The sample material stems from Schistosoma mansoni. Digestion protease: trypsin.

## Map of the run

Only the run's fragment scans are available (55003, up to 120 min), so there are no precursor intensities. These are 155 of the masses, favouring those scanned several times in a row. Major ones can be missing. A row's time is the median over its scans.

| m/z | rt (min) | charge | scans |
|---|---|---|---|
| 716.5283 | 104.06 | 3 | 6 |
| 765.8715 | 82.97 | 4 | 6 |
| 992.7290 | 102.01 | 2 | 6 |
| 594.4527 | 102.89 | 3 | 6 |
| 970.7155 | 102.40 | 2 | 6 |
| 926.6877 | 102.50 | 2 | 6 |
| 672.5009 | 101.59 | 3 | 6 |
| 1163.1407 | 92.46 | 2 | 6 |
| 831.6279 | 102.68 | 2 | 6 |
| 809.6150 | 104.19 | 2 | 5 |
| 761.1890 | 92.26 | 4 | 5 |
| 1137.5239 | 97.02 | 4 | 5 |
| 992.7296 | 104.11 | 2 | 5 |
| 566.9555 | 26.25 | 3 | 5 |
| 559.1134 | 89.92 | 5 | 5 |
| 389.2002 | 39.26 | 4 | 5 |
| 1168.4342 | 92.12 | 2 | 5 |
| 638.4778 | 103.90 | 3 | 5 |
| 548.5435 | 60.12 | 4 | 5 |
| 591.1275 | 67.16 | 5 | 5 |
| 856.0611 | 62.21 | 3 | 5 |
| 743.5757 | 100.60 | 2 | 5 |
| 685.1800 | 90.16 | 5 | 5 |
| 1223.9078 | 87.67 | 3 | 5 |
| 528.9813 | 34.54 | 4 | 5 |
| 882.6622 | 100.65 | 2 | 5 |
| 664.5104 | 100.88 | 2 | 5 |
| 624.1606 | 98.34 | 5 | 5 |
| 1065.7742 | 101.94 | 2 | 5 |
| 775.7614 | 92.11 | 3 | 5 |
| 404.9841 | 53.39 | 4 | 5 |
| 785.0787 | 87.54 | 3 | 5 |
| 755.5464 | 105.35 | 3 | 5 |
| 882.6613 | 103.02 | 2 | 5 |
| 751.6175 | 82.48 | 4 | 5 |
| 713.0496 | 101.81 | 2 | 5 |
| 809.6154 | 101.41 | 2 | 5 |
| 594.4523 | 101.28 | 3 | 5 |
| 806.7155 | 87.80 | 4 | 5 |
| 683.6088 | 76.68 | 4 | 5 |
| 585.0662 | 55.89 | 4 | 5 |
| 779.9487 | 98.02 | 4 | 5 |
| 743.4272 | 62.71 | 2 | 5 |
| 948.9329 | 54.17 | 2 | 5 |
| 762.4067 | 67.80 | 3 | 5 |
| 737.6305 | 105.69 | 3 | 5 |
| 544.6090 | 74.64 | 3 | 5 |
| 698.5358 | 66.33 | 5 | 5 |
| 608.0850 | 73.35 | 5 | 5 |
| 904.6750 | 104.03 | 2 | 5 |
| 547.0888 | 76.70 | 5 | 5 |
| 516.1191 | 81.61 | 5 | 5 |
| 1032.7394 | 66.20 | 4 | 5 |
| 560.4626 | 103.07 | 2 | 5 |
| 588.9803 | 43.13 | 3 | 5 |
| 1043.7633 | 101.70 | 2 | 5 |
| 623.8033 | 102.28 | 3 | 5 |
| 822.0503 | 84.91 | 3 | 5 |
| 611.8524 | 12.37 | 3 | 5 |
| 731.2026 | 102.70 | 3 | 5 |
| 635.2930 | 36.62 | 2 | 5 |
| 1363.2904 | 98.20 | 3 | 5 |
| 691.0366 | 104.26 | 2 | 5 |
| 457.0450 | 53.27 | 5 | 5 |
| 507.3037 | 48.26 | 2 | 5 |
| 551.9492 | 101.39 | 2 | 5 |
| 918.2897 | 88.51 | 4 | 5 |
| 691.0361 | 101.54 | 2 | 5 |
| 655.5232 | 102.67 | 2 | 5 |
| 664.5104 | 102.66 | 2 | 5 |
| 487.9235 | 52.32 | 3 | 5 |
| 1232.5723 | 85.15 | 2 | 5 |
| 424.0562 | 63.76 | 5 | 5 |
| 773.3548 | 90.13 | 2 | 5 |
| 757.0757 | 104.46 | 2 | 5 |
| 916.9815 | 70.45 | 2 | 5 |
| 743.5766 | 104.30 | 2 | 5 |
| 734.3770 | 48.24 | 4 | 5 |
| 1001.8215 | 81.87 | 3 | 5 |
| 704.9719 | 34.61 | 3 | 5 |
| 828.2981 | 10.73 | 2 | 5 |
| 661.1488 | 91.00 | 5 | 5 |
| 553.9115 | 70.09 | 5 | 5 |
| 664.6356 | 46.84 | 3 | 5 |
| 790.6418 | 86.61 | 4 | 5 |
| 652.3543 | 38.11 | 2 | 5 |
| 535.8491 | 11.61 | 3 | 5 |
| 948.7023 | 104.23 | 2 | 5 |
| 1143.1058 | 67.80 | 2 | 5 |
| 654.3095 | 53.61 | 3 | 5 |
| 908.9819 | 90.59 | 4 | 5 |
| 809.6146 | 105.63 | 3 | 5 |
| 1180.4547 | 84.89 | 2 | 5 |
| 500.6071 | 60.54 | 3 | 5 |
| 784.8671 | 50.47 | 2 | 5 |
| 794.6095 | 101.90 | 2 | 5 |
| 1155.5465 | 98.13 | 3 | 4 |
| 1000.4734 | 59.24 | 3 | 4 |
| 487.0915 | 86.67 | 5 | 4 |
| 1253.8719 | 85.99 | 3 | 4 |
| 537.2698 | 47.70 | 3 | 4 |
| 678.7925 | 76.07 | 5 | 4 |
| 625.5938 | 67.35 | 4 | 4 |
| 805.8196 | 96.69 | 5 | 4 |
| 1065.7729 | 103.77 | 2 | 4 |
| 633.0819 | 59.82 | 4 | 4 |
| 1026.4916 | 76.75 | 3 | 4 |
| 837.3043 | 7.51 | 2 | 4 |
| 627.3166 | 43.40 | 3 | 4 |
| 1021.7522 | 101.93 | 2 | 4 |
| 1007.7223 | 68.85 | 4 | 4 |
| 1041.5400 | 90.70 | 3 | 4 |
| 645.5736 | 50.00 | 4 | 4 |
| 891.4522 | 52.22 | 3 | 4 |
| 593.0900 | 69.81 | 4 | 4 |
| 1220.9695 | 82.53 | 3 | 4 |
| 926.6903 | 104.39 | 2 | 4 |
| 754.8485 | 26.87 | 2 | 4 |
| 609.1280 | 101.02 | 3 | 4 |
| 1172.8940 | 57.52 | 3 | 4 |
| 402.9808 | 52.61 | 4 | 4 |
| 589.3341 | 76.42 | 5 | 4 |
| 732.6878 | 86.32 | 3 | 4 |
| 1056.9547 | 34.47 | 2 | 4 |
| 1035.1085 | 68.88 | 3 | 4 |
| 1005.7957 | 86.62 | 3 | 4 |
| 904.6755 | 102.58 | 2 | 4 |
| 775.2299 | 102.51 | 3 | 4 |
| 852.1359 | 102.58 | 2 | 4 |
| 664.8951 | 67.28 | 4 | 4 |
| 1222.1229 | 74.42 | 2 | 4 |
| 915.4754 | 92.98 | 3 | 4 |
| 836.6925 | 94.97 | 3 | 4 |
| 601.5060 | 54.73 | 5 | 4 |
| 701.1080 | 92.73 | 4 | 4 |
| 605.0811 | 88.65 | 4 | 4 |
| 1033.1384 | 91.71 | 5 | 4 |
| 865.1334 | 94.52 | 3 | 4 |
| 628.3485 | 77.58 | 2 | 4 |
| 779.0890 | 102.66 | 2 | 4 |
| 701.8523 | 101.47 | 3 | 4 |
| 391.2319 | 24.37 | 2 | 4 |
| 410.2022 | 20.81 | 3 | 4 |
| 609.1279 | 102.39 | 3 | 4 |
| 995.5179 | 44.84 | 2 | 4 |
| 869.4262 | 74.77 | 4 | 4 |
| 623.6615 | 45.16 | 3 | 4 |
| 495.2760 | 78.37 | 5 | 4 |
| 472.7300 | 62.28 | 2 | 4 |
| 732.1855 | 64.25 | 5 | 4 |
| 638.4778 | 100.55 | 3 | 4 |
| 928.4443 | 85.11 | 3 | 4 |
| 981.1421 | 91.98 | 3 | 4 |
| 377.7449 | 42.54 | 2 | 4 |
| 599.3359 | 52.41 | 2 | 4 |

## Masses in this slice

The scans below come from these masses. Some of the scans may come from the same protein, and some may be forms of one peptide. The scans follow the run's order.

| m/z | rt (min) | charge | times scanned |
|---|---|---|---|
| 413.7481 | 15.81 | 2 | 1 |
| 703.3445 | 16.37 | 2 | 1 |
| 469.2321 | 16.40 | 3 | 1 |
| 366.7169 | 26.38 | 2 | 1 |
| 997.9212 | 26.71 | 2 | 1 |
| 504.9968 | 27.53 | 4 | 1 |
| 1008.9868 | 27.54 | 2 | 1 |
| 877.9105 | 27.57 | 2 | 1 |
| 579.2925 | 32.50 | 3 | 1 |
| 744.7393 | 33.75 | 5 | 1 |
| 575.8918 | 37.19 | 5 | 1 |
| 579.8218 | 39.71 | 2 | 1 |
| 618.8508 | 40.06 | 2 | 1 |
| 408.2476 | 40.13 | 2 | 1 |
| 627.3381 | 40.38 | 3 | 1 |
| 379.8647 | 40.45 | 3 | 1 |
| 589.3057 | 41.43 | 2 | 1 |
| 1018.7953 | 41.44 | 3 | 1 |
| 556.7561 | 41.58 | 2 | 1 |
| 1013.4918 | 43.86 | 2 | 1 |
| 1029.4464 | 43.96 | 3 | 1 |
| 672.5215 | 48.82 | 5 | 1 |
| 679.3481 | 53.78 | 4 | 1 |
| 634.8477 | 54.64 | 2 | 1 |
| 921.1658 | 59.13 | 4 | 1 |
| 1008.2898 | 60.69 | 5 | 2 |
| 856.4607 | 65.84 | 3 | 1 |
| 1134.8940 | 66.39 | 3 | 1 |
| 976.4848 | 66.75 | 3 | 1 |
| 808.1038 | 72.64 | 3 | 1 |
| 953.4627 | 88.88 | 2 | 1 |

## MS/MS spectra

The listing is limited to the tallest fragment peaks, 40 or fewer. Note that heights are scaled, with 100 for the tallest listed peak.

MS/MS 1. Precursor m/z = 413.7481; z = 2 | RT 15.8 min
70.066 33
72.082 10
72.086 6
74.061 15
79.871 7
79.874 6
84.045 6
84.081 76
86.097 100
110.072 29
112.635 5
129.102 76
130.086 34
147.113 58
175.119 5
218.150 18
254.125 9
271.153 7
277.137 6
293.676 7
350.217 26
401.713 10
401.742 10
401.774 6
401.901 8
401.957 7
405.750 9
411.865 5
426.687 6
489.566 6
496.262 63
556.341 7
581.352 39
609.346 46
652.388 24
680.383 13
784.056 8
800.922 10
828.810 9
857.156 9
Likeliest peptide: NRPQLAK [98%]
Fragment ions: 147.113 (y1) | 218.150 (y2) | 556.341 (y5) | 271.153 (b2) | 496.262 (b4) | 609.346 (b5) | 680.383 (b6) | 129.102 (y1-H2O) | 130.086 (y1-NH3) | 254.125 (b2-NH3) | 581.352 (a5) | 652.388 (a6) | 70.066 (Imm-P) | 84.045 (Imm-Q-NH3) | 84.081 (Imm-K-NH3) | 86.097 (Imm-L/I)

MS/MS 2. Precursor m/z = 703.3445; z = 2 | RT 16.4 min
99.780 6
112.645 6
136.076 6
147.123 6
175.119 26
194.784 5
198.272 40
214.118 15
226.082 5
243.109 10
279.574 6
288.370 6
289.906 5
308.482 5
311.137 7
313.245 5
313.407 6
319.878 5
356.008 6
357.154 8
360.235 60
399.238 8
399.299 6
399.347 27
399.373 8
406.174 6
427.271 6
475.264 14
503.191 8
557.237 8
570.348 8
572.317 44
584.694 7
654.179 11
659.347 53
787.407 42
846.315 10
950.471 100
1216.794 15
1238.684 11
Likeliest peptide: VNNQYQSPN[Deamidated]GKR [99%]
Fragment ions: 175.119 (y1) | 360.235 (y3) | 475.264 (y4) | 572.317 (y5) | 659.347 (y6) | 787.407 (y7) | 950.471 (y8) | 214.118 (b2) | 311.137 (b3-NH3) | 243.109 (int NQ) | 357.154 (int NNQ) | 406.174 (int NQY) | 136.076 (Imm-Y)

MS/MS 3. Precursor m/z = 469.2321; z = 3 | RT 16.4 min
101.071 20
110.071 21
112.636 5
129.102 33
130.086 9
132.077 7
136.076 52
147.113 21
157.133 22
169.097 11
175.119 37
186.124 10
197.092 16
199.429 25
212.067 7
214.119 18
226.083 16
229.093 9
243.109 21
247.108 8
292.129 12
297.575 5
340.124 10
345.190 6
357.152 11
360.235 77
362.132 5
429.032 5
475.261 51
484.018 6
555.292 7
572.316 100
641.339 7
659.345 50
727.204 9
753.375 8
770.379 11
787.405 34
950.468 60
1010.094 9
The same neutral mass as scan 2, at another charge and at about the same time. Shared peaks include that scan's b2, y1, y3, y4, y5, y6, y7 and y8.
Likeliest peptide: VNNQYQSPN[Deamidated]GKR [98%]
Fragment ions: 175.119 (y1) | 360.235 (y3) | 475.261 (y4) | 572.316 (y5) | 659.345 (y6) | 787.405 (y7) | 950.468 (y8) | 214.119 (b2) | 555.292 (y5-NH3) | 641.339 (y6-H2O) | 770.379 (y7-NH3) | 197.092 (b2-NH3) | 186.124 (a2) | 229.093 (int NN) | 243.109 (int NQ) | 292.129 (int QY) | 357.152 (int NNQ) | 101.071 (Imm-Q) | 136.076 (Imm-Y)

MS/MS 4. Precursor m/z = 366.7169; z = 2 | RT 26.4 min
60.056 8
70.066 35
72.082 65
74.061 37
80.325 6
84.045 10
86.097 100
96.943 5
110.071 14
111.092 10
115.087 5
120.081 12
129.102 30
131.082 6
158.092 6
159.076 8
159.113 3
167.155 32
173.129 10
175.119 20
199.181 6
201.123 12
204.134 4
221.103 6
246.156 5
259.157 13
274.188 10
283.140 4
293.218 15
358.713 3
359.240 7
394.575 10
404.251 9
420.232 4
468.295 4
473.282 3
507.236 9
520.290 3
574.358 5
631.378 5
Likeliest peptide: TGGLSGLK [90%]
Fragment ions: 404.251 (y4) | 574.358 (y6) | 631.378 (y7) | 159.076 (b2) | 129.102 (y1-H2O) | 74.061 (a1) | 131.082 (a2) | 86.097 (Imm-L/I)

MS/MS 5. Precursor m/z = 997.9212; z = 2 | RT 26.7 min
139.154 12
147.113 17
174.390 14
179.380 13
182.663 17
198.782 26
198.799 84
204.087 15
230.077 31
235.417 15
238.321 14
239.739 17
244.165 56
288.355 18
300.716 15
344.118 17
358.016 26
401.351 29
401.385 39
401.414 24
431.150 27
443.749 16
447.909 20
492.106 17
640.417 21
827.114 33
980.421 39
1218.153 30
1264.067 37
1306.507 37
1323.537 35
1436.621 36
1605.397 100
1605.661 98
Likeliest peptide: NDNSQIDNNNNYETN[Deamidated]PK [40%]; or NDNSQIDNNN[Deamidated]NYETNPK [25%]; or NDNSQIDNNNN[Deamidated]YETNPK [20%]
Localization is not certain.
Fragment ions, taking the likeliest candidate: 147.113 (y1) | 244.165 (y2) | 980.421 (y8) | 1323.537 (y11) | 1436.621 (y12) | 230.077 (b2) | 344.118 (b3) | 431.150 (b4) | 1306.507 (y11-NH3)

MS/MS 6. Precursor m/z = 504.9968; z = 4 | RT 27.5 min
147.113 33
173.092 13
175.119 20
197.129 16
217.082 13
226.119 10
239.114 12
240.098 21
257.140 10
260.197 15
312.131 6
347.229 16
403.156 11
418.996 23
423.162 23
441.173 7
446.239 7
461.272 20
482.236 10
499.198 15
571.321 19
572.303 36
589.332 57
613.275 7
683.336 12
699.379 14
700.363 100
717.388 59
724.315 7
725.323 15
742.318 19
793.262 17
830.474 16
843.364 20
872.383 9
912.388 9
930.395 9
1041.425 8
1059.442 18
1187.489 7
Likeliest peptide: DKTHMETSEQLQQNSLK [99%]
Fragment ions: 147.113 (y1) | 260.197 (y2) | 347.229 (y3) | 461.272 (y4) | 589.332 (y5) | 717.388 (y6) | 830.474 (y7) | 173.092 (b3(2+)) | 482.236 (b4) | 613.275 (b5) | 742.318 (b6) | 843.364 (b7) | 930.395 (b8) | 1059.442 (b9) | 1187.489 (b10) | 571.321 (y5-H2O) | 572.303 (y5-NH3) | 699.379 (y6-H2O) | 700.363 (y6-NH3) | 226.119 (b2-H2O) | 724.315 (b6-H2O) | 912.388 (b8-H2O) | 1041.425 (b9-H2O) | 217.082 (int SE) | 239.114 (int TH) | 499.198 (int THME)

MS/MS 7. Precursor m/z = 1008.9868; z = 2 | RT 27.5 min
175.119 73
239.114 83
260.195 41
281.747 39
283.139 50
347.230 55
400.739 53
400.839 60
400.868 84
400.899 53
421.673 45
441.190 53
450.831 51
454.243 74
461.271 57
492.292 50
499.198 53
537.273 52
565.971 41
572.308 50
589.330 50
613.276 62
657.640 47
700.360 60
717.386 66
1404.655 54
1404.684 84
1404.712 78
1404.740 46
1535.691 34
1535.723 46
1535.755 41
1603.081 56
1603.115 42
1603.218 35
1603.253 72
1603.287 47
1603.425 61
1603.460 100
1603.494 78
Same neutral mass as scan 6, at another charge and at about the same time. The peaks in common include that scan's b5, y2, y3, y4, y5 and y6.
Likeliest peptide: DKTHMETSEQLQQNSLK [90%]
Fragment ions: 260.195 (y2) | 347.230 (y3) | 461.271 (y4) | 589.330 (y5) | 717.386 (y6) | 1404.684 (y12) | 1535.723 (y13) | 613.276 (b5) | 572.308 (y5-NH3) | 700.360 (y6-NH3) | 499.198 (int THME)

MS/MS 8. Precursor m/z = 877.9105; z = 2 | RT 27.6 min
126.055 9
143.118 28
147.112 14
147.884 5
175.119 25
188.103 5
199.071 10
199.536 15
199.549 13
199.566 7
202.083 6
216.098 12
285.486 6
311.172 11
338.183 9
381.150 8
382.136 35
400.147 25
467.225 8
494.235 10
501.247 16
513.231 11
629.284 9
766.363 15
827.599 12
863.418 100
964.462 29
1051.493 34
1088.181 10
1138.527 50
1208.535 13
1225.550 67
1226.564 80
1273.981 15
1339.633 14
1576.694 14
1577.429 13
Likeliest peptide: QSNSLSSSTPHQYYR [99%]
Fragment ions: 175.119 (y1) | 338.183 (y2) | 501.247 (y3) | 766.363 (y5) | 863.418 (y6) | 964.462 (y7) | 1051.493 (y8) | 1138.527 (y9) | 1225.550 (y10) | 216.098 (b2) | 1208.535 (y10-NH3) | 199.071 (b2-NH3) | 400.147 (b4-NH3) | 513.231 (b5-NH3) | 188.103 (a2) | 202.083 (int SN) | 1226.564 (y10 isotope)

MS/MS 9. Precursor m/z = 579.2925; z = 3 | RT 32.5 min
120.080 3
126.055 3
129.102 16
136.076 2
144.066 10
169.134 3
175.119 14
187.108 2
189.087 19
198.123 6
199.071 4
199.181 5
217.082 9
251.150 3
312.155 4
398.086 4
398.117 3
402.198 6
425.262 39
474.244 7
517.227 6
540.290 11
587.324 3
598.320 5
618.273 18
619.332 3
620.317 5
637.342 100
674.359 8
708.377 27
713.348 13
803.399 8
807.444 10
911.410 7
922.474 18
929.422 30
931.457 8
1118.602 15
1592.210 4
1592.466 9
Likeliest peptide: DTDGKTPVDVAPDHLR [99%]
Fragment ions: 175.119 (y1) | 425.262 (y3) | 540.290 (y4) | 637.342 (y5) | 708.377 (y6) | 807.444 (y7) | 922.474 (y8) | 1118.602 (y10) | 217.082 (b2) | 517.227 (b5) | 618.273 (b6) | 929.422 (b9) | 619.332 (y5-H2O) | 620.317 (y5-NH3) | 199.071 (b2-H2O) | 911.410 (b9-H2O) | 189.087 (a2) | 251.150 (int HL) | 312.155 (int PVD) | 402.198 (int TDGK)
Likely co-fragmented peptide: ILQESLGGNAR, charge 2, m/z 579.32; its peaks: 474.244 (y5) | 587.324 (y6) | 674.359 (y7) | 803.399 (y8) | 931.457 (y9)

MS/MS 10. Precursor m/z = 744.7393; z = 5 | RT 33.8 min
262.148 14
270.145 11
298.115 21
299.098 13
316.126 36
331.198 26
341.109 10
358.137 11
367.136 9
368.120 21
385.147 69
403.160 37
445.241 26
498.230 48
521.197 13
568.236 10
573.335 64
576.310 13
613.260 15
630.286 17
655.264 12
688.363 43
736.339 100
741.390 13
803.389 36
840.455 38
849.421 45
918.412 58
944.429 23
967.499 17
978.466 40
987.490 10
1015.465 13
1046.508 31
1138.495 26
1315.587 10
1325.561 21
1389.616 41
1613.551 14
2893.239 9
Likeliest peptide: NNSSINQSNENYITAHEESVVNNDKDDDKNSPK [90%]
Fragment ions: 331.198 (y3) | 445.241 (y4) | 573.335 (y5) | 688.363 (y6) | 803.389 (y7) | 918.412 (y8) | 1046.508 (y9) | 1389.616 (y12) | 316.126 (b3) | 403.160 (b4) | 630.286 (b6) | 736.339 (y13-NH3(2+)) | 298.115 (b3-H2O) | 299.098 (b3-NH3) | 385.147 (b4-H2O) | 498.230 (b5-H2O) | 613.260 (b6-NH3) | 358.137 (int NEN) | 521.197 (int NENY)

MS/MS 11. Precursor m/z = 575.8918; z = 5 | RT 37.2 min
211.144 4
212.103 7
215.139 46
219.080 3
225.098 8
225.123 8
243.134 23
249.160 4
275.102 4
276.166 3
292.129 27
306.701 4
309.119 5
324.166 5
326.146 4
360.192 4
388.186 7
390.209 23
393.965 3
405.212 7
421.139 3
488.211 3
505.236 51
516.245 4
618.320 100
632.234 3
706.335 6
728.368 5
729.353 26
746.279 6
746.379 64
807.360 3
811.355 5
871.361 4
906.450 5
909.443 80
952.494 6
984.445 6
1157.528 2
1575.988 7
Likeliest peptide: MSSDPNNPIYVNHSIKPNRPPNIDR [60%]
Fragment ions: 360.192 (y9(3+)) | 219.080 (b2) | 421.139 (b4) | 632.234 (b6) | 746.279 (b7)

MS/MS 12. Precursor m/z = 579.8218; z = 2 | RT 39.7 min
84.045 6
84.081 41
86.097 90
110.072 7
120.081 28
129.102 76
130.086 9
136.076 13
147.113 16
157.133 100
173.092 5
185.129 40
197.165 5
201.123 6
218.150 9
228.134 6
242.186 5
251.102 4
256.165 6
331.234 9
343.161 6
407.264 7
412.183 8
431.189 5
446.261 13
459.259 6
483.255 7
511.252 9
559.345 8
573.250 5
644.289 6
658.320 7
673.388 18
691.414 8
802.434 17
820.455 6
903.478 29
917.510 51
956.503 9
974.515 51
Likeliest peptide: AIATENLDIAK [99%]
Fragment ions: 147.113 (y1) | 218.150 (y2) | 331.234 (y3) | 446.261 (y4) | 559.345 (y5) | 673.388 (y6) | 802.434 (y7) | 903.478 (y8) | 974.515 (y9) | 185.129 (b2) | 256.165 (b3) | 129.102 (y1-H2O) | 130.086 (y1-NH3) | 201.123 (y2-NH3) | 956.503 (y9-H2O) | 157.133 (a2) | 173.092 (int AT) | 228.134 (int NL) | 343.161 (int NLD) | 84.045 (Imm-E-H2O) | 84.081 (Imm-K-NH3) | 86.097 (Imm-L/I)

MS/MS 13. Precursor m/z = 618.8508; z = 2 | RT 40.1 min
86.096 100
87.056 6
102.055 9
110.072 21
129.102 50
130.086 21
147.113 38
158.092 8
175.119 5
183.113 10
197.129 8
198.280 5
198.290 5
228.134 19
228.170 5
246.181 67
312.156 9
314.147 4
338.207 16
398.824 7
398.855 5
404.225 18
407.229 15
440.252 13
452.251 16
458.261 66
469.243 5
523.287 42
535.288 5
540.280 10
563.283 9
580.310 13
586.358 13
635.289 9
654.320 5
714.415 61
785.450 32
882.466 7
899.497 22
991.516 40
Likeliest peptide: [Gln->pyro-Glu]-QLLNAGAKPDVK [99%]
Fragment ions: 147.113 (y1) | 246.181 (y2) | 458.261 (y4) | 586.358 (y5) | 714.415 (y7) | 785.450 (y8) | 899.497 (y9) | 338.207 (b3) | 452.251 (b4) | 523.287 (b5) | 580.310 (b6) | 991.516 (b10) | 129.102 (y1-H2O) | 130.086 (y1-NH3) | 228.170 (y2-H2O) | 440.252 (y4-H2O) | 882.466 (y9-NH3) | 563.283 (b6-NH3) | 197.129 (a2) | 228.134 (int LN) | 312.156 (int PDV) | 314.147 (int NAGA) | 86.096 (Imm-L/I) | 87.056 (Imm-N)

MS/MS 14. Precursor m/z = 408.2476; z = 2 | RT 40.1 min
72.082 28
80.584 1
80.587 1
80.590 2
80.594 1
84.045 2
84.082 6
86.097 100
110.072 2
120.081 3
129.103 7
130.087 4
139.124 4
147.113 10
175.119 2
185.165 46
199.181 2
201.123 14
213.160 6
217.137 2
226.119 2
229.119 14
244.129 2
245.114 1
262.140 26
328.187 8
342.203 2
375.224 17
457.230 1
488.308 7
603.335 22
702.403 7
Likeliest peptide: LVDIIDK [99%]
Fragment ions: 147.113 (y1) | 262.140 (y2) | 375.224 (y3) | 488.308 (y4) | 603.335 (y5) | 702.403 (y6) | 213.160 (b2) | 328.187 (b3) | 129.103 (y1-H2O) | 130.087 (y1-NH3) | 244.129 (y2-H2O) | 245.114 (y2-NH3) | 185.165 (a2) | 201.123 (int DI-CO) | 229.119 (int DI) | 342.203 (int DII) | 457.230 (int DIID) | 72.082 (Imm-V) | 84.082 (Imm-K-NH3) | 86.097 (Imm-L/I)

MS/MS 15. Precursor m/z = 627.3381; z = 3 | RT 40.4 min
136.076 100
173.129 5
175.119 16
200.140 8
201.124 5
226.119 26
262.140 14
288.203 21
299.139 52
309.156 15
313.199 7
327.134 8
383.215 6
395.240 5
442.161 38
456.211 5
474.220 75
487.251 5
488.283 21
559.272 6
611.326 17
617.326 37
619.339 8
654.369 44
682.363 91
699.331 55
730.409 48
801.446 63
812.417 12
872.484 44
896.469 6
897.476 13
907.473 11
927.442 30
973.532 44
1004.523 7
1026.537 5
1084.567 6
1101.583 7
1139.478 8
Likeliest peptide: VGRPSNAPQTAALEAELR [99%]
Fragment ions: 175.119 (y1) | 288.203 (y2) | 488.283 (y4) | 617.326 (y5) | 730.409 (y6) | 801.446 (y7) | 872.484 (y8) | 973.532 (y9) | 1101.583 (y10) | 313.199 (b3) | 611.326 (b6) | 682.363 (b7) | 907.473 (b9) | 1084.567 (y10-NH3) | 654.369 (a7) | 226.119 (int PQ)
Likely co-fragmented peptide: YYDLPQPDDK, charge 2, m/z 627.29; its peaks: 262.140 (y2) | 327.134 (b2) | 442.161 (b3) | 474.220 (y4) | 699.331 (y6) | 812.417 (y7) | 927.442 (y8)

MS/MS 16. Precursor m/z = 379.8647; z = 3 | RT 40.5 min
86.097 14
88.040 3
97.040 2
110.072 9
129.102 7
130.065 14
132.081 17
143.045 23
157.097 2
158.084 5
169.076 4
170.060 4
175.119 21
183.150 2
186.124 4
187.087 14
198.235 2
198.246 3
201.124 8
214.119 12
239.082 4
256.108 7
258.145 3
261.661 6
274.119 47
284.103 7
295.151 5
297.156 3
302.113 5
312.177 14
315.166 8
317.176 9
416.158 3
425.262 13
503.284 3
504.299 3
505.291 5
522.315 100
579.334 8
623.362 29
Likeliest peptide: DWGGVTPLHR [99%]
Fragment ions: 175.119 (y1) | 312.177 (y2) | 425.262 (y3) | 522.315 (y4) | 261.661 (y4(2+)) | 623.362 (y5) | 302.113 (b2) | 416.158 (b4) | 295.151 (y2-NH3) | 505.291 (y4-NH3) | 284.103 (b2-H2O) | 88.040 (a1) | 274.119 (a2) | 129.102 (int GV-CO) | 157.097 (int GV) | 201.124 (int VT) | 214.119 (int GGV) | 258.145 (int GVT) | 315.166 (int GGVT) | 86.097 (Imm-L/I) | 110.072 (Imm-H)

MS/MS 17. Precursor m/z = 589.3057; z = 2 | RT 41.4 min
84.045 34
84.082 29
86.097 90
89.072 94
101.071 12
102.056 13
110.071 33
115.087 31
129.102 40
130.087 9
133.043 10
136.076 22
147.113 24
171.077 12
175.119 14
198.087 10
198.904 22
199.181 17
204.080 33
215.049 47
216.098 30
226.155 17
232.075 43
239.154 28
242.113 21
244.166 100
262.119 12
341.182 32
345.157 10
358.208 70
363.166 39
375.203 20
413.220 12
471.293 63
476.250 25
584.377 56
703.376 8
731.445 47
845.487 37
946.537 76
Likeliest peptide: AC[Carbamidomethyl]TNFIINPK [99%]
Fragment ions: 147.113 (y1) | 244.166 (y2) | 358.208 (y3) | 471.293 (y4) | 584.377 (y5) | 731.445 (y6) | 845.487 (y7) | 946.537 (y8) | 232.075 (b2) | 129.102 (y1-H2O) | 130.087 (y1-NH3) | 226.155 (y2-H2O) | 341.182 (y3-NH3) | 204.080 (a2) | 198.087 (int TN-H2O) | 216.098 (int TN) | 262.119 (int NF) | 345.157 (int TNF-H2O) | 363.166 (int TNF) | 375.203 (int NFI) | 476.250 (int TNFI) | 84.082 (Imm-K-NH3) | 86.097 (Imm-L/I) | 133.043 (Imm-C(cam))

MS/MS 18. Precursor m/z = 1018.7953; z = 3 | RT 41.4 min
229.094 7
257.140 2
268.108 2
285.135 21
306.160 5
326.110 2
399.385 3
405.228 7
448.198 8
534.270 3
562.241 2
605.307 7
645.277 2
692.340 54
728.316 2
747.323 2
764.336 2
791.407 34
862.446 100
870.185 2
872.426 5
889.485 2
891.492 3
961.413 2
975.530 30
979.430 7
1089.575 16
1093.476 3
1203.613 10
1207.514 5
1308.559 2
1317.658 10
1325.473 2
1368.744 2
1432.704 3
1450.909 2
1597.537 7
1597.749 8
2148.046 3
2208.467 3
Likeliest peptide: FHYNTTTNNNTSNNNNNNIAVSAEVMR [99%]
Fragment ions: 306.160 (y2) | 405.228 (y3) | 534.270 (y4) | 605.307 (y5) | 692.340 (y6) | 791.407 (y7) | 862.446 (y8) | 975.530 (y9) | 1089.575 (y10) | 1203.613 (y11) | 1317.658 (y12) | 285.135 (b2) | 448.198 (b3) | 562.241 (b4) | 764.336 (b6) | 979.430 (b8) | 1093.476 (b9) | 1207.514 (b10) | 1308.559 (b11) | 645.277 (b5-H2O) | 961.413 (b8-H2O) | 257.140 (a2) | 229.094 (int NN)

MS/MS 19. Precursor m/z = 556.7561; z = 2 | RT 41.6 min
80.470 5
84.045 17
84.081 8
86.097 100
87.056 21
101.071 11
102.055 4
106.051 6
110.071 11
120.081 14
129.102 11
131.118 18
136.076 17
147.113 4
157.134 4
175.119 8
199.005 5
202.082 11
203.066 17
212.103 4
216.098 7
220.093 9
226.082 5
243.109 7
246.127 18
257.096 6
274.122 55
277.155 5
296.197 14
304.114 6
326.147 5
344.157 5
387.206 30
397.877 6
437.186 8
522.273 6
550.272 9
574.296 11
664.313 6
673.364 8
Likeliest peptide: IC[Carbamidomethyl]LYNQTNS [99%]
Fragment ions: 106.051 (y1) | 220.093 (y2) | 274.122 (b2) | 387.206 (b3) | 550.272 (b4) | 664.313 (b5) | 202.082 (y2-H2O) | 203.066 (y2-NH3) | 304.114 (y3-NH3) | 246.127 (a2) | 522.273 (a4) | 216.098 (int TN) | 243.109 (int NQ) | 277.155 (int LY) | 326.147 (int NQT-H2O) | 344.157 (int NQT) | 437.186 (int C[Carbamidomethyl]LY) | 84.045 (Imm-Q-NH3) | 86.097 (Imm-L/I) | 87.056 (Imm-N) | 101.071 (Imm-Q) | 136.076 (Imm-Y)

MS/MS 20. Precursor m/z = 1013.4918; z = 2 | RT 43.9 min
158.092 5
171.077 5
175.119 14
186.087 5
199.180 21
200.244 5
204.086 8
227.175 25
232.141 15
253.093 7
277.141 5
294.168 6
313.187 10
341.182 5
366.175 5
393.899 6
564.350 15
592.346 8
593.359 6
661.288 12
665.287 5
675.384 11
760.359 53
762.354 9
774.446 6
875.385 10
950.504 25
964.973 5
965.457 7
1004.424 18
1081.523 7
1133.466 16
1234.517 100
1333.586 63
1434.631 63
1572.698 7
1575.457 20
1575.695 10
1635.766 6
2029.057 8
Likeliest peptide: LLLDHTVTEEDVGNEEGR [99%]
Fragment ions: 175.119 (y1) | 232.141 (y2) | 661.288 (y6) | 760.359 (y7) | 875.385 (y8) | 1004.424 (y9) | 1133.466 (y10) | 1234.517 (y11) | 1333.586 (y12) | 1434.631 (y13) | 227.175 (b2) | 592.346 (b5) | 158.092 (y1-NH3) | 675.384 (b6-H2O) | 774.446 (b7-H2O) | 199.180 (a2) | 564.350 (a5) | 253.093 (int DH) | 366.175 (int LDH)

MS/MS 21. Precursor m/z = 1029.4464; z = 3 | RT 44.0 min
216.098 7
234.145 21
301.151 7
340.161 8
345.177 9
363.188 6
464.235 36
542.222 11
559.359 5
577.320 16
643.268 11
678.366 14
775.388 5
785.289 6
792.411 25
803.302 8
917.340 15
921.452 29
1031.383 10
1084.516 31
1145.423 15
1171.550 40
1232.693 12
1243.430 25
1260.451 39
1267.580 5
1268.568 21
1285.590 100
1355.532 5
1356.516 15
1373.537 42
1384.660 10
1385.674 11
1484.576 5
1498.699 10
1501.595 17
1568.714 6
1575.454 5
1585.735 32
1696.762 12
Likeliest peptide: TTHSDTC[Carbamidomethyl]NNNDLQSNVNSYENTLTESK [99%]
Fragment ions: 234.145 (y2) | 363.188 (y3) | 464.235 (y4) | 577.320 (y5) | 678.366 (y6) | 792.411 (y7) | 921.452 (y8) | 1084.516 (y9) | 1171.550 (y10) | 1285.590 (y11) | 1384.660 (y12) | 1498.699 (y13) | 1585.735 (y14) | 340.161 (b3) | 542.222 (b5) | 643.268 (b6) | 803.302 (b7) | 917.340 (b8) | 1031.383 (b9) | 1145.423 (b10) | 1260.451 (b11) | 1373.537 (b12) | 1501.595 (b13) | 345.177 (y3-H2O) | 775.388 (y7-NH3) | 1267.580 (y11-H2O) | 1268.568 (y11-NH3) | 1568.714 (y14-NH3) | 1696.762 (y15-NH3) | 785.289 (b7-H2O) | 1243.430 (b11-NH3) | 1355.532 (b12-H2O) | 1356.516 (b12-NH3) | 1484.576 (b13-NH3) | 216.098 (int QS) | 301.151 (int SNV) | 1385.674 (y12 isotope)

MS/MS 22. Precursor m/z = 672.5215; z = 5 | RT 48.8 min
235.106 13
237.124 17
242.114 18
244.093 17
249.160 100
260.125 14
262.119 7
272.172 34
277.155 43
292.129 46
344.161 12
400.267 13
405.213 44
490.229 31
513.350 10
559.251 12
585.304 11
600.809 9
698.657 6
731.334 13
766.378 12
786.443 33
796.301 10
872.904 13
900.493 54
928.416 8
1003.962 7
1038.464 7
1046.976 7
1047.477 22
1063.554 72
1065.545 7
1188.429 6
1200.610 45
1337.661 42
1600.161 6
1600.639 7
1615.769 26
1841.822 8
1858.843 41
Likeliest peptide: LYQPTYQSATLSFNEYDHHYNN[Deamidated]GTLKPR [90%]
Fragment ions: 272.172 (y2) | 400.267 (y3) | 513.350 (y4) | 786.443 (y7) | 900.493 (y8) | 1063.554 (y9) | 1200.610 (y10) | 600.809 (y10(2+)) | 1337.661 (y11) | 1615.769 (y13) | 872.904 (y14(2+)) | 1858.843 (y15) | 1046.976 (y17(2+)) | 277.155 (b2) | 405.213 (b3) | 766.378 (b6) | 1841.822 (y15-NH3) | 1038.464 (y17-NH3(2+)) | 585.304 (b5-H2O) | 249.160 (a2) | 235.106 (int SF) | 242.114 (int SAT-H2O) | 244.093 (int NE) | 260.125 (int SAT) | 262.119 (int FN) | 292.129 (int YQ) | 490.229 (int YQPT)

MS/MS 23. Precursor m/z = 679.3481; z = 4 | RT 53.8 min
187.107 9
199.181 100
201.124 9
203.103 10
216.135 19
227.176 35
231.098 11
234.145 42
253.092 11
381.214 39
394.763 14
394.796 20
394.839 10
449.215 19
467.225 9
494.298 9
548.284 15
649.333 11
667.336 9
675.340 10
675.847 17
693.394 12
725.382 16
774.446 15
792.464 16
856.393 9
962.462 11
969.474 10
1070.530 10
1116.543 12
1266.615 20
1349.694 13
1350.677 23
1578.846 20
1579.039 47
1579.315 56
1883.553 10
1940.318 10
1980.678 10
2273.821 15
Likeliest peptide: LLLDHTVTEEDVGNEEGRNVLFSK [90%]
Fragment ions: 234.145 (y2) | 381.214 (y3) | 494.298 (y4) | 1349.694 (y12) | 675.340 (y12(2+)) | 227.176 (b2) | 693.394 (b6) | 792.464 (b7) | 1266.615 (b11) | 216.135 (y2-H2O) | 774.446 (b7-H2O) | 199.181 (a2) | 201.124 (int TV) | 203.103 (int TE-CO) | 231.098 (int TE) | 253.092 (int DH) | 467.225 (int LDHT)

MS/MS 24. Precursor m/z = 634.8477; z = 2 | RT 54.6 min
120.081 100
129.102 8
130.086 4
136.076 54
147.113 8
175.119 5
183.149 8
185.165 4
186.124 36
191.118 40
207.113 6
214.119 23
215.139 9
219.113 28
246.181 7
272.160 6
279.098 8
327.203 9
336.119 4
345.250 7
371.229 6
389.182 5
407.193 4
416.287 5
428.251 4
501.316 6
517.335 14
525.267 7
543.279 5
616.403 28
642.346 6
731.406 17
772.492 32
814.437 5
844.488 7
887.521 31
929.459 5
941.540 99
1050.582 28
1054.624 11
Likeliest peptide: FAYDGVVTAVVK [99%]
Fragment ions: 147.113 (y1) | 246.181 (y2) | 345.250 (y3) | 416.287 (y4) | 517.335 (y5) | 616.403 (y6) | 772.492 (y8) | 887.521 (y9) | 1050.582 (y10) | 219.113 (b2) | 129.102 (y1-H2O) | 130.086 (y1-NH3) | 191.118 (a2) | 272.160 (int VTA) | 279.098 (int YD) | 336.119 (int YDG) | 371.229 (int VVTA) | 120.081 (Imm-F) | 136.076 (Imm-Y)
Likely co-fragmented peptide: NVLPITEINVR, charge 2, m/z 634.37; its peaks: 175.119 (y1) | 214.119 (b2) | 327.203 (b3) | 501.316 (y4) | 731.406 (y6) | 844.488 (y7) | 941.540 (y8) | 1054.624 (y9)

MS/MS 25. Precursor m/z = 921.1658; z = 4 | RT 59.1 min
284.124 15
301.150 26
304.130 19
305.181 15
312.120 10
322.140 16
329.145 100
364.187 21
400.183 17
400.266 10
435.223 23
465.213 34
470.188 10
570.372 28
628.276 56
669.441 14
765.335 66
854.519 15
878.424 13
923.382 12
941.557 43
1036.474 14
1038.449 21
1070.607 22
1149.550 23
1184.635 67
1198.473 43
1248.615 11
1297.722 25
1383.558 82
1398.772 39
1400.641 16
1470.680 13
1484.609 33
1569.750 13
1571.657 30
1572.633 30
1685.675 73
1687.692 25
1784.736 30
Likeliest peptide: DNVASYLIEQEHADVNVVNSTGQC[Carbamidomethyl]C[Carbamidomethyl]LHYC[Carbamidomethyl]ASK [90%]
Fragment ions: 305.181 (y3) | 465.213 (y4) | 628.276 (y5) | 765.335 (y6) | 878.424 (y7) | 1038.449 (y8) | 1198.473 (y9) | 1383.558 (y11) | 1484.609 (y12) | 1685.675 (y14) | 1784.736 (y15) | 329.145 (b3) | 400.183 (b4) | 1470.680 (b13) | 312.120 (b3-NH3) | 470.188 (b5-NH3) | 301.150 (a3) | 304.130 (int ASY-H2O) | 322.140 (int ASY) | 364.187 (int SYL) | 435.223 (int ASYL)
Likely co-fragmented peptide: MTDDGVLMLEAPVKVDQNQSLTLNESGQVAVRPK, charge 4, m/z 921.47; its peaks: 400.266 (y3) | 570.372 (y5) | 669.441 (y6) | 854.519 (y8) | 941.557 (y9) | 1184.635 (y11) | 1297.722 (y12) | 1398.772 (y13)

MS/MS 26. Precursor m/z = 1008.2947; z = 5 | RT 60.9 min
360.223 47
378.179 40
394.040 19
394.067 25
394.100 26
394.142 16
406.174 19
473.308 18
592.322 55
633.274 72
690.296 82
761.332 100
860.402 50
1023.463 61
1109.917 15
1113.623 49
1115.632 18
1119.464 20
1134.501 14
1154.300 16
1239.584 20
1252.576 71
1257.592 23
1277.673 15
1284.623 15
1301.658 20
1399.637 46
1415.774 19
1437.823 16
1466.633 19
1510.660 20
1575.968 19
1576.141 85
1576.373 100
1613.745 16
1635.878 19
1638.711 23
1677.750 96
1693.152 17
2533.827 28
Likeliest peptide: none found

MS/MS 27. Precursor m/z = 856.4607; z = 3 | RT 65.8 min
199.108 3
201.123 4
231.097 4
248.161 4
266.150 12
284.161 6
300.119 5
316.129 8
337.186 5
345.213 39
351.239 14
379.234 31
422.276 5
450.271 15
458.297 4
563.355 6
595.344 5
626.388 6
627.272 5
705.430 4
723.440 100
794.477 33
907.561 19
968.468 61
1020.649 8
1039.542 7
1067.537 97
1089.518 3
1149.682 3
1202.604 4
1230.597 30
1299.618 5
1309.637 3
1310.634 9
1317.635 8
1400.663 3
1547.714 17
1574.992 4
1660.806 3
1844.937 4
Likeliest peptide: RPEEDLDIVYSTELIAPPAIPTK [99%]
Fragment ions: 248.161 (y2) | 345.213 (y3) | 458.297 (y4) | 626.388 (y6) | 723.440 (y7) | 794.477 (y8) | 907.561 (y9) | 1020.649 (y10) | 1149.682 (y11) | 627.272 (b5) | 968.468 (b8) | 1067.537 (b9) | 1230.597 (b10) | 1317.635 (b11) | 1547.714 (b13) | 1660.806 (b14) | 1844.937 (b16) | 705.430 (y7-H2O) | 1299.618 (b11-H2O) | 1400.663 (b12-H2O) | 1039.542 (a9) | 1202.604 (a10) | 199.108 (int PT) | 231.097 (int TE) | 266.150 (int APP) | 337.186 (int APPA) | 379.234 (int IAPP)

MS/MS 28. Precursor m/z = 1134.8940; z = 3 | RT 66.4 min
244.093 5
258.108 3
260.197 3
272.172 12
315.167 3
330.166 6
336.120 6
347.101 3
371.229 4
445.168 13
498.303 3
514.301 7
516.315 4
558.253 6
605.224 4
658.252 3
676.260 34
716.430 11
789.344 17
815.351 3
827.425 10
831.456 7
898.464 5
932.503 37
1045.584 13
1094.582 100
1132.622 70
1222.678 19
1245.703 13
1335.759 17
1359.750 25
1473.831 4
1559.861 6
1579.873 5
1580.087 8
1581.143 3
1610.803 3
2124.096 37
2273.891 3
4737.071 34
Likeliest peptide: NSNEIQENQSQLSNEQSLNISITDSLQQLK [90%]
Fragment ions: 260.197 (y2) | 516.315 (y4) | 716.430 (y6) | 831.456 (y7) | 932.503 (y8) | 1045.584 (y9) | 1132.622 (y10) | 1245.703 (y11) | 1359.750 (y12) | 1559.861 (y14) | 445.168 (b4) | 558.253 (b5) | 815.351 (b7) | 371.229 (y3-NH3) | 498.303 (y4-H2O) | 315.167 (int LSN) | 330.166 (int ITD)

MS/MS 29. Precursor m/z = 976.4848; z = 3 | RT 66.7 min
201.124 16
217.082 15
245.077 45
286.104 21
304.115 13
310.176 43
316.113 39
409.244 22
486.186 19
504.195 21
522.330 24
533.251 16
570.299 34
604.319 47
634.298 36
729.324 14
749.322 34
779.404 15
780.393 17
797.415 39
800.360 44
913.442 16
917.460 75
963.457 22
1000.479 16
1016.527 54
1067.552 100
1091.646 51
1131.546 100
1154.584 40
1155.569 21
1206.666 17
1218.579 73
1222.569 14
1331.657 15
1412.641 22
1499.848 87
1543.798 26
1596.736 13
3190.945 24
Likeliest peptide: no reliable match

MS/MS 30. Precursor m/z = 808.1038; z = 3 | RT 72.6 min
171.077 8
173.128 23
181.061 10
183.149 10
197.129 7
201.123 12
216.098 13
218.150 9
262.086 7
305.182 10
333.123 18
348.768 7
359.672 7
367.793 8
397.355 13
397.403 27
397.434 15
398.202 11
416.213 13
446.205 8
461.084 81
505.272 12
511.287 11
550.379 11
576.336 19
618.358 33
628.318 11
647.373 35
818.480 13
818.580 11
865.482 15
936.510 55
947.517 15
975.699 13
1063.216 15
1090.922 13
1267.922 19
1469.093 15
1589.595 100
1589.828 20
Likeliest peptide: SLNTISTNPISTSAVAFAAASISAK [90%]
Fragment ions: 218.150 (y2) | 305.182 (y3) | 576.336 (y6) | 647.373 (y7) | 865.482 (y9) | 936.510 (y10) | 947.517 (y20(2+)) | 201.123 (b2) | 416.213 (b4) | 398.202 (b4-H2O) | 511.287 (b5-H2O) | 173.128 (a2)

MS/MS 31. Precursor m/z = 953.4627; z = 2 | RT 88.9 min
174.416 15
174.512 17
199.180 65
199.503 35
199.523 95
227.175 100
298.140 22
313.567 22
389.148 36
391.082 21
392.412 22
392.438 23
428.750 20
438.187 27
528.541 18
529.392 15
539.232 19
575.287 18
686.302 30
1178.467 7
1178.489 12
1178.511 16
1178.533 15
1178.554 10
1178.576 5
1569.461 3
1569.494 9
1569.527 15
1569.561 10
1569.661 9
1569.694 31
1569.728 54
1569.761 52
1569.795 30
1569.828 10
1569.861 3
Likeliest peptide: LLIDC[Carbamidomethyl]LSEYLFTC[Carbamidomethyl]MK [90%]
Fragment ions: 438.187 (y3) | 539.232 (y4) | 686.302 (y5) | 1178.533 (y9) | 227.175 (b2) | 199.180 (a2) | 389.148 (int IDC[Carbamidomethyl])

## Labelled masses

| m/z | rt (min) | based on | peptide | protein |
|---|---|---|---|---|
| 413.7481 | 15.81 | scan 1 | NRPQLAK | 26S proteasome subunit P28-related (G4VKD5) |
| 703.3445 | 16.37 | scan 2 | VNNQYQSPN[Deamidated]GKR | DH domain-containing protein (A0A3Q0KQR6) |
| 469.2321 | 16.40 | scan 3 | VNNQYQSPN[Deamidated]GKR | DH domain-containing protein (A0A3Q0KQR6) |
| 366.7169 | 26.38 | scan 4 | TGGLSGLK | Eukaryotic translation initiation factor 3 subunit C (G4LYI7) |
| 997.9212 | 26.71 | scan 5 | NDNSQIDNNNNYETN[Deamidated]PK (site uncertain) | DH domain-containing protein (A0A3Q0KQR6) |
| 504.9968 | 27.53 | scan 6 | DKTHMETSEQLQQNSLK | DH domain-containing protein (A0A3Q0KQR6) |
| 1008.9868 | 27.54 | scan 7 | DKTHMETSEQLQQNSLK | DH domain-containing protein (A0A3Q0KQR6) |
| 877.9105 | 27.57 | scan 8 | QSNSLSSSTPHQYYR | DH domain-containing protein (A0A3Q0KQR6) |
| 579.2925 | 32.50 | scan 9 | DTDGKTPVDVAPDHLR | 26S proteasome subunit P28-related (G4VKD5) |
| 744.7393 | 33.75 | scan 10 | NNSSINQSNENYITAHEESVVNNDKDDDKNSPK | DH domain-containing protein (A0A3Q0KQR6) |
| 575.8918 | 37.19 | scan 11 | MSSDPNNPIYVNHSIKPNRPPNIDR (uncertain) | DH domain-containing protein (A0A3Q0KQR6), if the peptide is right |
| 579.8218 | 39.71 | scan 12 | AIATENLDIAK | 26S proteasome subunit P28-related (G4VKD5) |
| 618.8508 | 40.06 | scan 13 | [Gln->pyro-Glu]-QLLNAGAKPDVK | 26S proteasome subunit P28-related (G4VKD5) |
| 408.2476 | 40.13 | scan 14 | LVDIIDK | 26S proteasome subunit P28-related (G4VKD5) |
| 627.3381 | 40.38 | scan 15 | VGRPSNAPQTAALEAELR | Fuse-binding protein-interacting repressor siahbp1, putative (G4LVJ1) |
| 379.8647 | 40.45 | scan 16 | DWGGVTPLHR | 26S proteasome subunit P28-related (G4VKD5) |
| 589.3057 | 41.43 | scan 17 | AC[Carbamidomethyl]TNFIINPK | Eukaryotic translation initiation factor 3 subunit C (G4LYI7) |
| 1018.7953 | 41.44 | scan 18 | FHYNTTTNNNTSNNNNNNIAVSAEVMR | DH domain-containing protein (A0A3Q0KQR6) |
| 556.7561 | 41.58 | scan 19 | IC[Carbamidomethyl]LYNQTNS | DH domain-containing protein (A0A3Q0KQR6) |
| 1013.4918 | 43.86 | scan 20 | LLLDHTVTEEDVGNEEGR | 26S proteasome subunit P28-related (G4VKD5) |
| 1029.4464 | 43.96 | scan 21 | TTHSDTC[Carbamidomethyl]NNNDLQSNVNSYENTLTESK | DH domain-containing protein (A0A3Q0KQR6) |
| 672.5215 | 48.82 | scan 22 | LYQPTYQSATLSFNEYDHHYNN[Deamidated]GTLKPR | DH domain-containing protein (A0A3Q0KQR6) |
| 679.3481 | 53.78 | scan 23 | LLLDHTVTEEDVGNEEGRNVLFSK | 26S proteasome subunit P28-related (G4VKD5) |
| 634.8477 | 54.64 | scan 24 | FAYDGVVTAVVK | 26S proteasome subunit P28-related (G4VKD5) |
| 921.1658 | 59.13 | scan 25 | DNVASYLIEQEHADVNVVNSTGQC[Carbamidomethyl]C[Carbamidomethyl]LHYC[Carbamidomethyl]ASK | 26S proteasome subunit P28-related (G4VKD5) |
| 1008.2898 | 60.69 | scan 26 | unknown | - |
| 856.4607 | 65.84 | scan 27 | RPEEDLDIVYSTELIAPPAIPTK | DH domain-containing protein (A0A3Q0KQR6) |
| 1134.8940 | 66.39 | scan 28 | NSNEIQENQSQLSNEQSLNISITDSLQQLK | DH domain-containing protein (A0A3Q0KQR6) |
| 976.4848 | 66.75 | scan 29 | unknown | - |
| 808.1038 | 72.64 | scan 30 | SLNTISTNPISTSAVAFAAASISAK | Fuse-binding protein-interacting repressor siahbp1, putative (G4LVJ1) |
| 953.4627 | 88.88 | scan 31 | LLIDC[Carbamidomethyl]LSEYLFTC[Carbamidomethyl]MK | DH domain-containing protein (A0A3Q0KQR6) |

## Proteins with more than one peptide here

- Scans 1, 9, 12, 13, 14, 16, 20, 23, 24 and 25: 10 peptides of 26S proteasome subunit P28-related (G4VKD5). These scans cover residues 9-20, 81-183 and 215-230 of its 240 residues.
- Scans 2, 3, 5, 6, 7, 8, 10, 18, 19, 21, 22, 27, 28 and 31: 12 peptides of DH domain-containing protein (A0A3Q0KQR6). These scans cover residues 57-83, 141-157, 181-213, 247-263, 347-414, 673-700, 775-786, 861-887, 933-947 and 1231-1239 of its 1239 residues. Scan 11 may belong here too.
- Scans 4 and 17: 2 peptides of Eukaryotic translation initiation factor 3 subunit C (G4LYI7). These scans cover residues 714-723 and 841-848 of its 869 residues.
- Scans 15 and 30: 2 peptides of Fuse-binding protein-interacting repressor siahbp1, putative (G4LVJ1). These scans cover residues 166-183 and 284-308 of its 522 residues.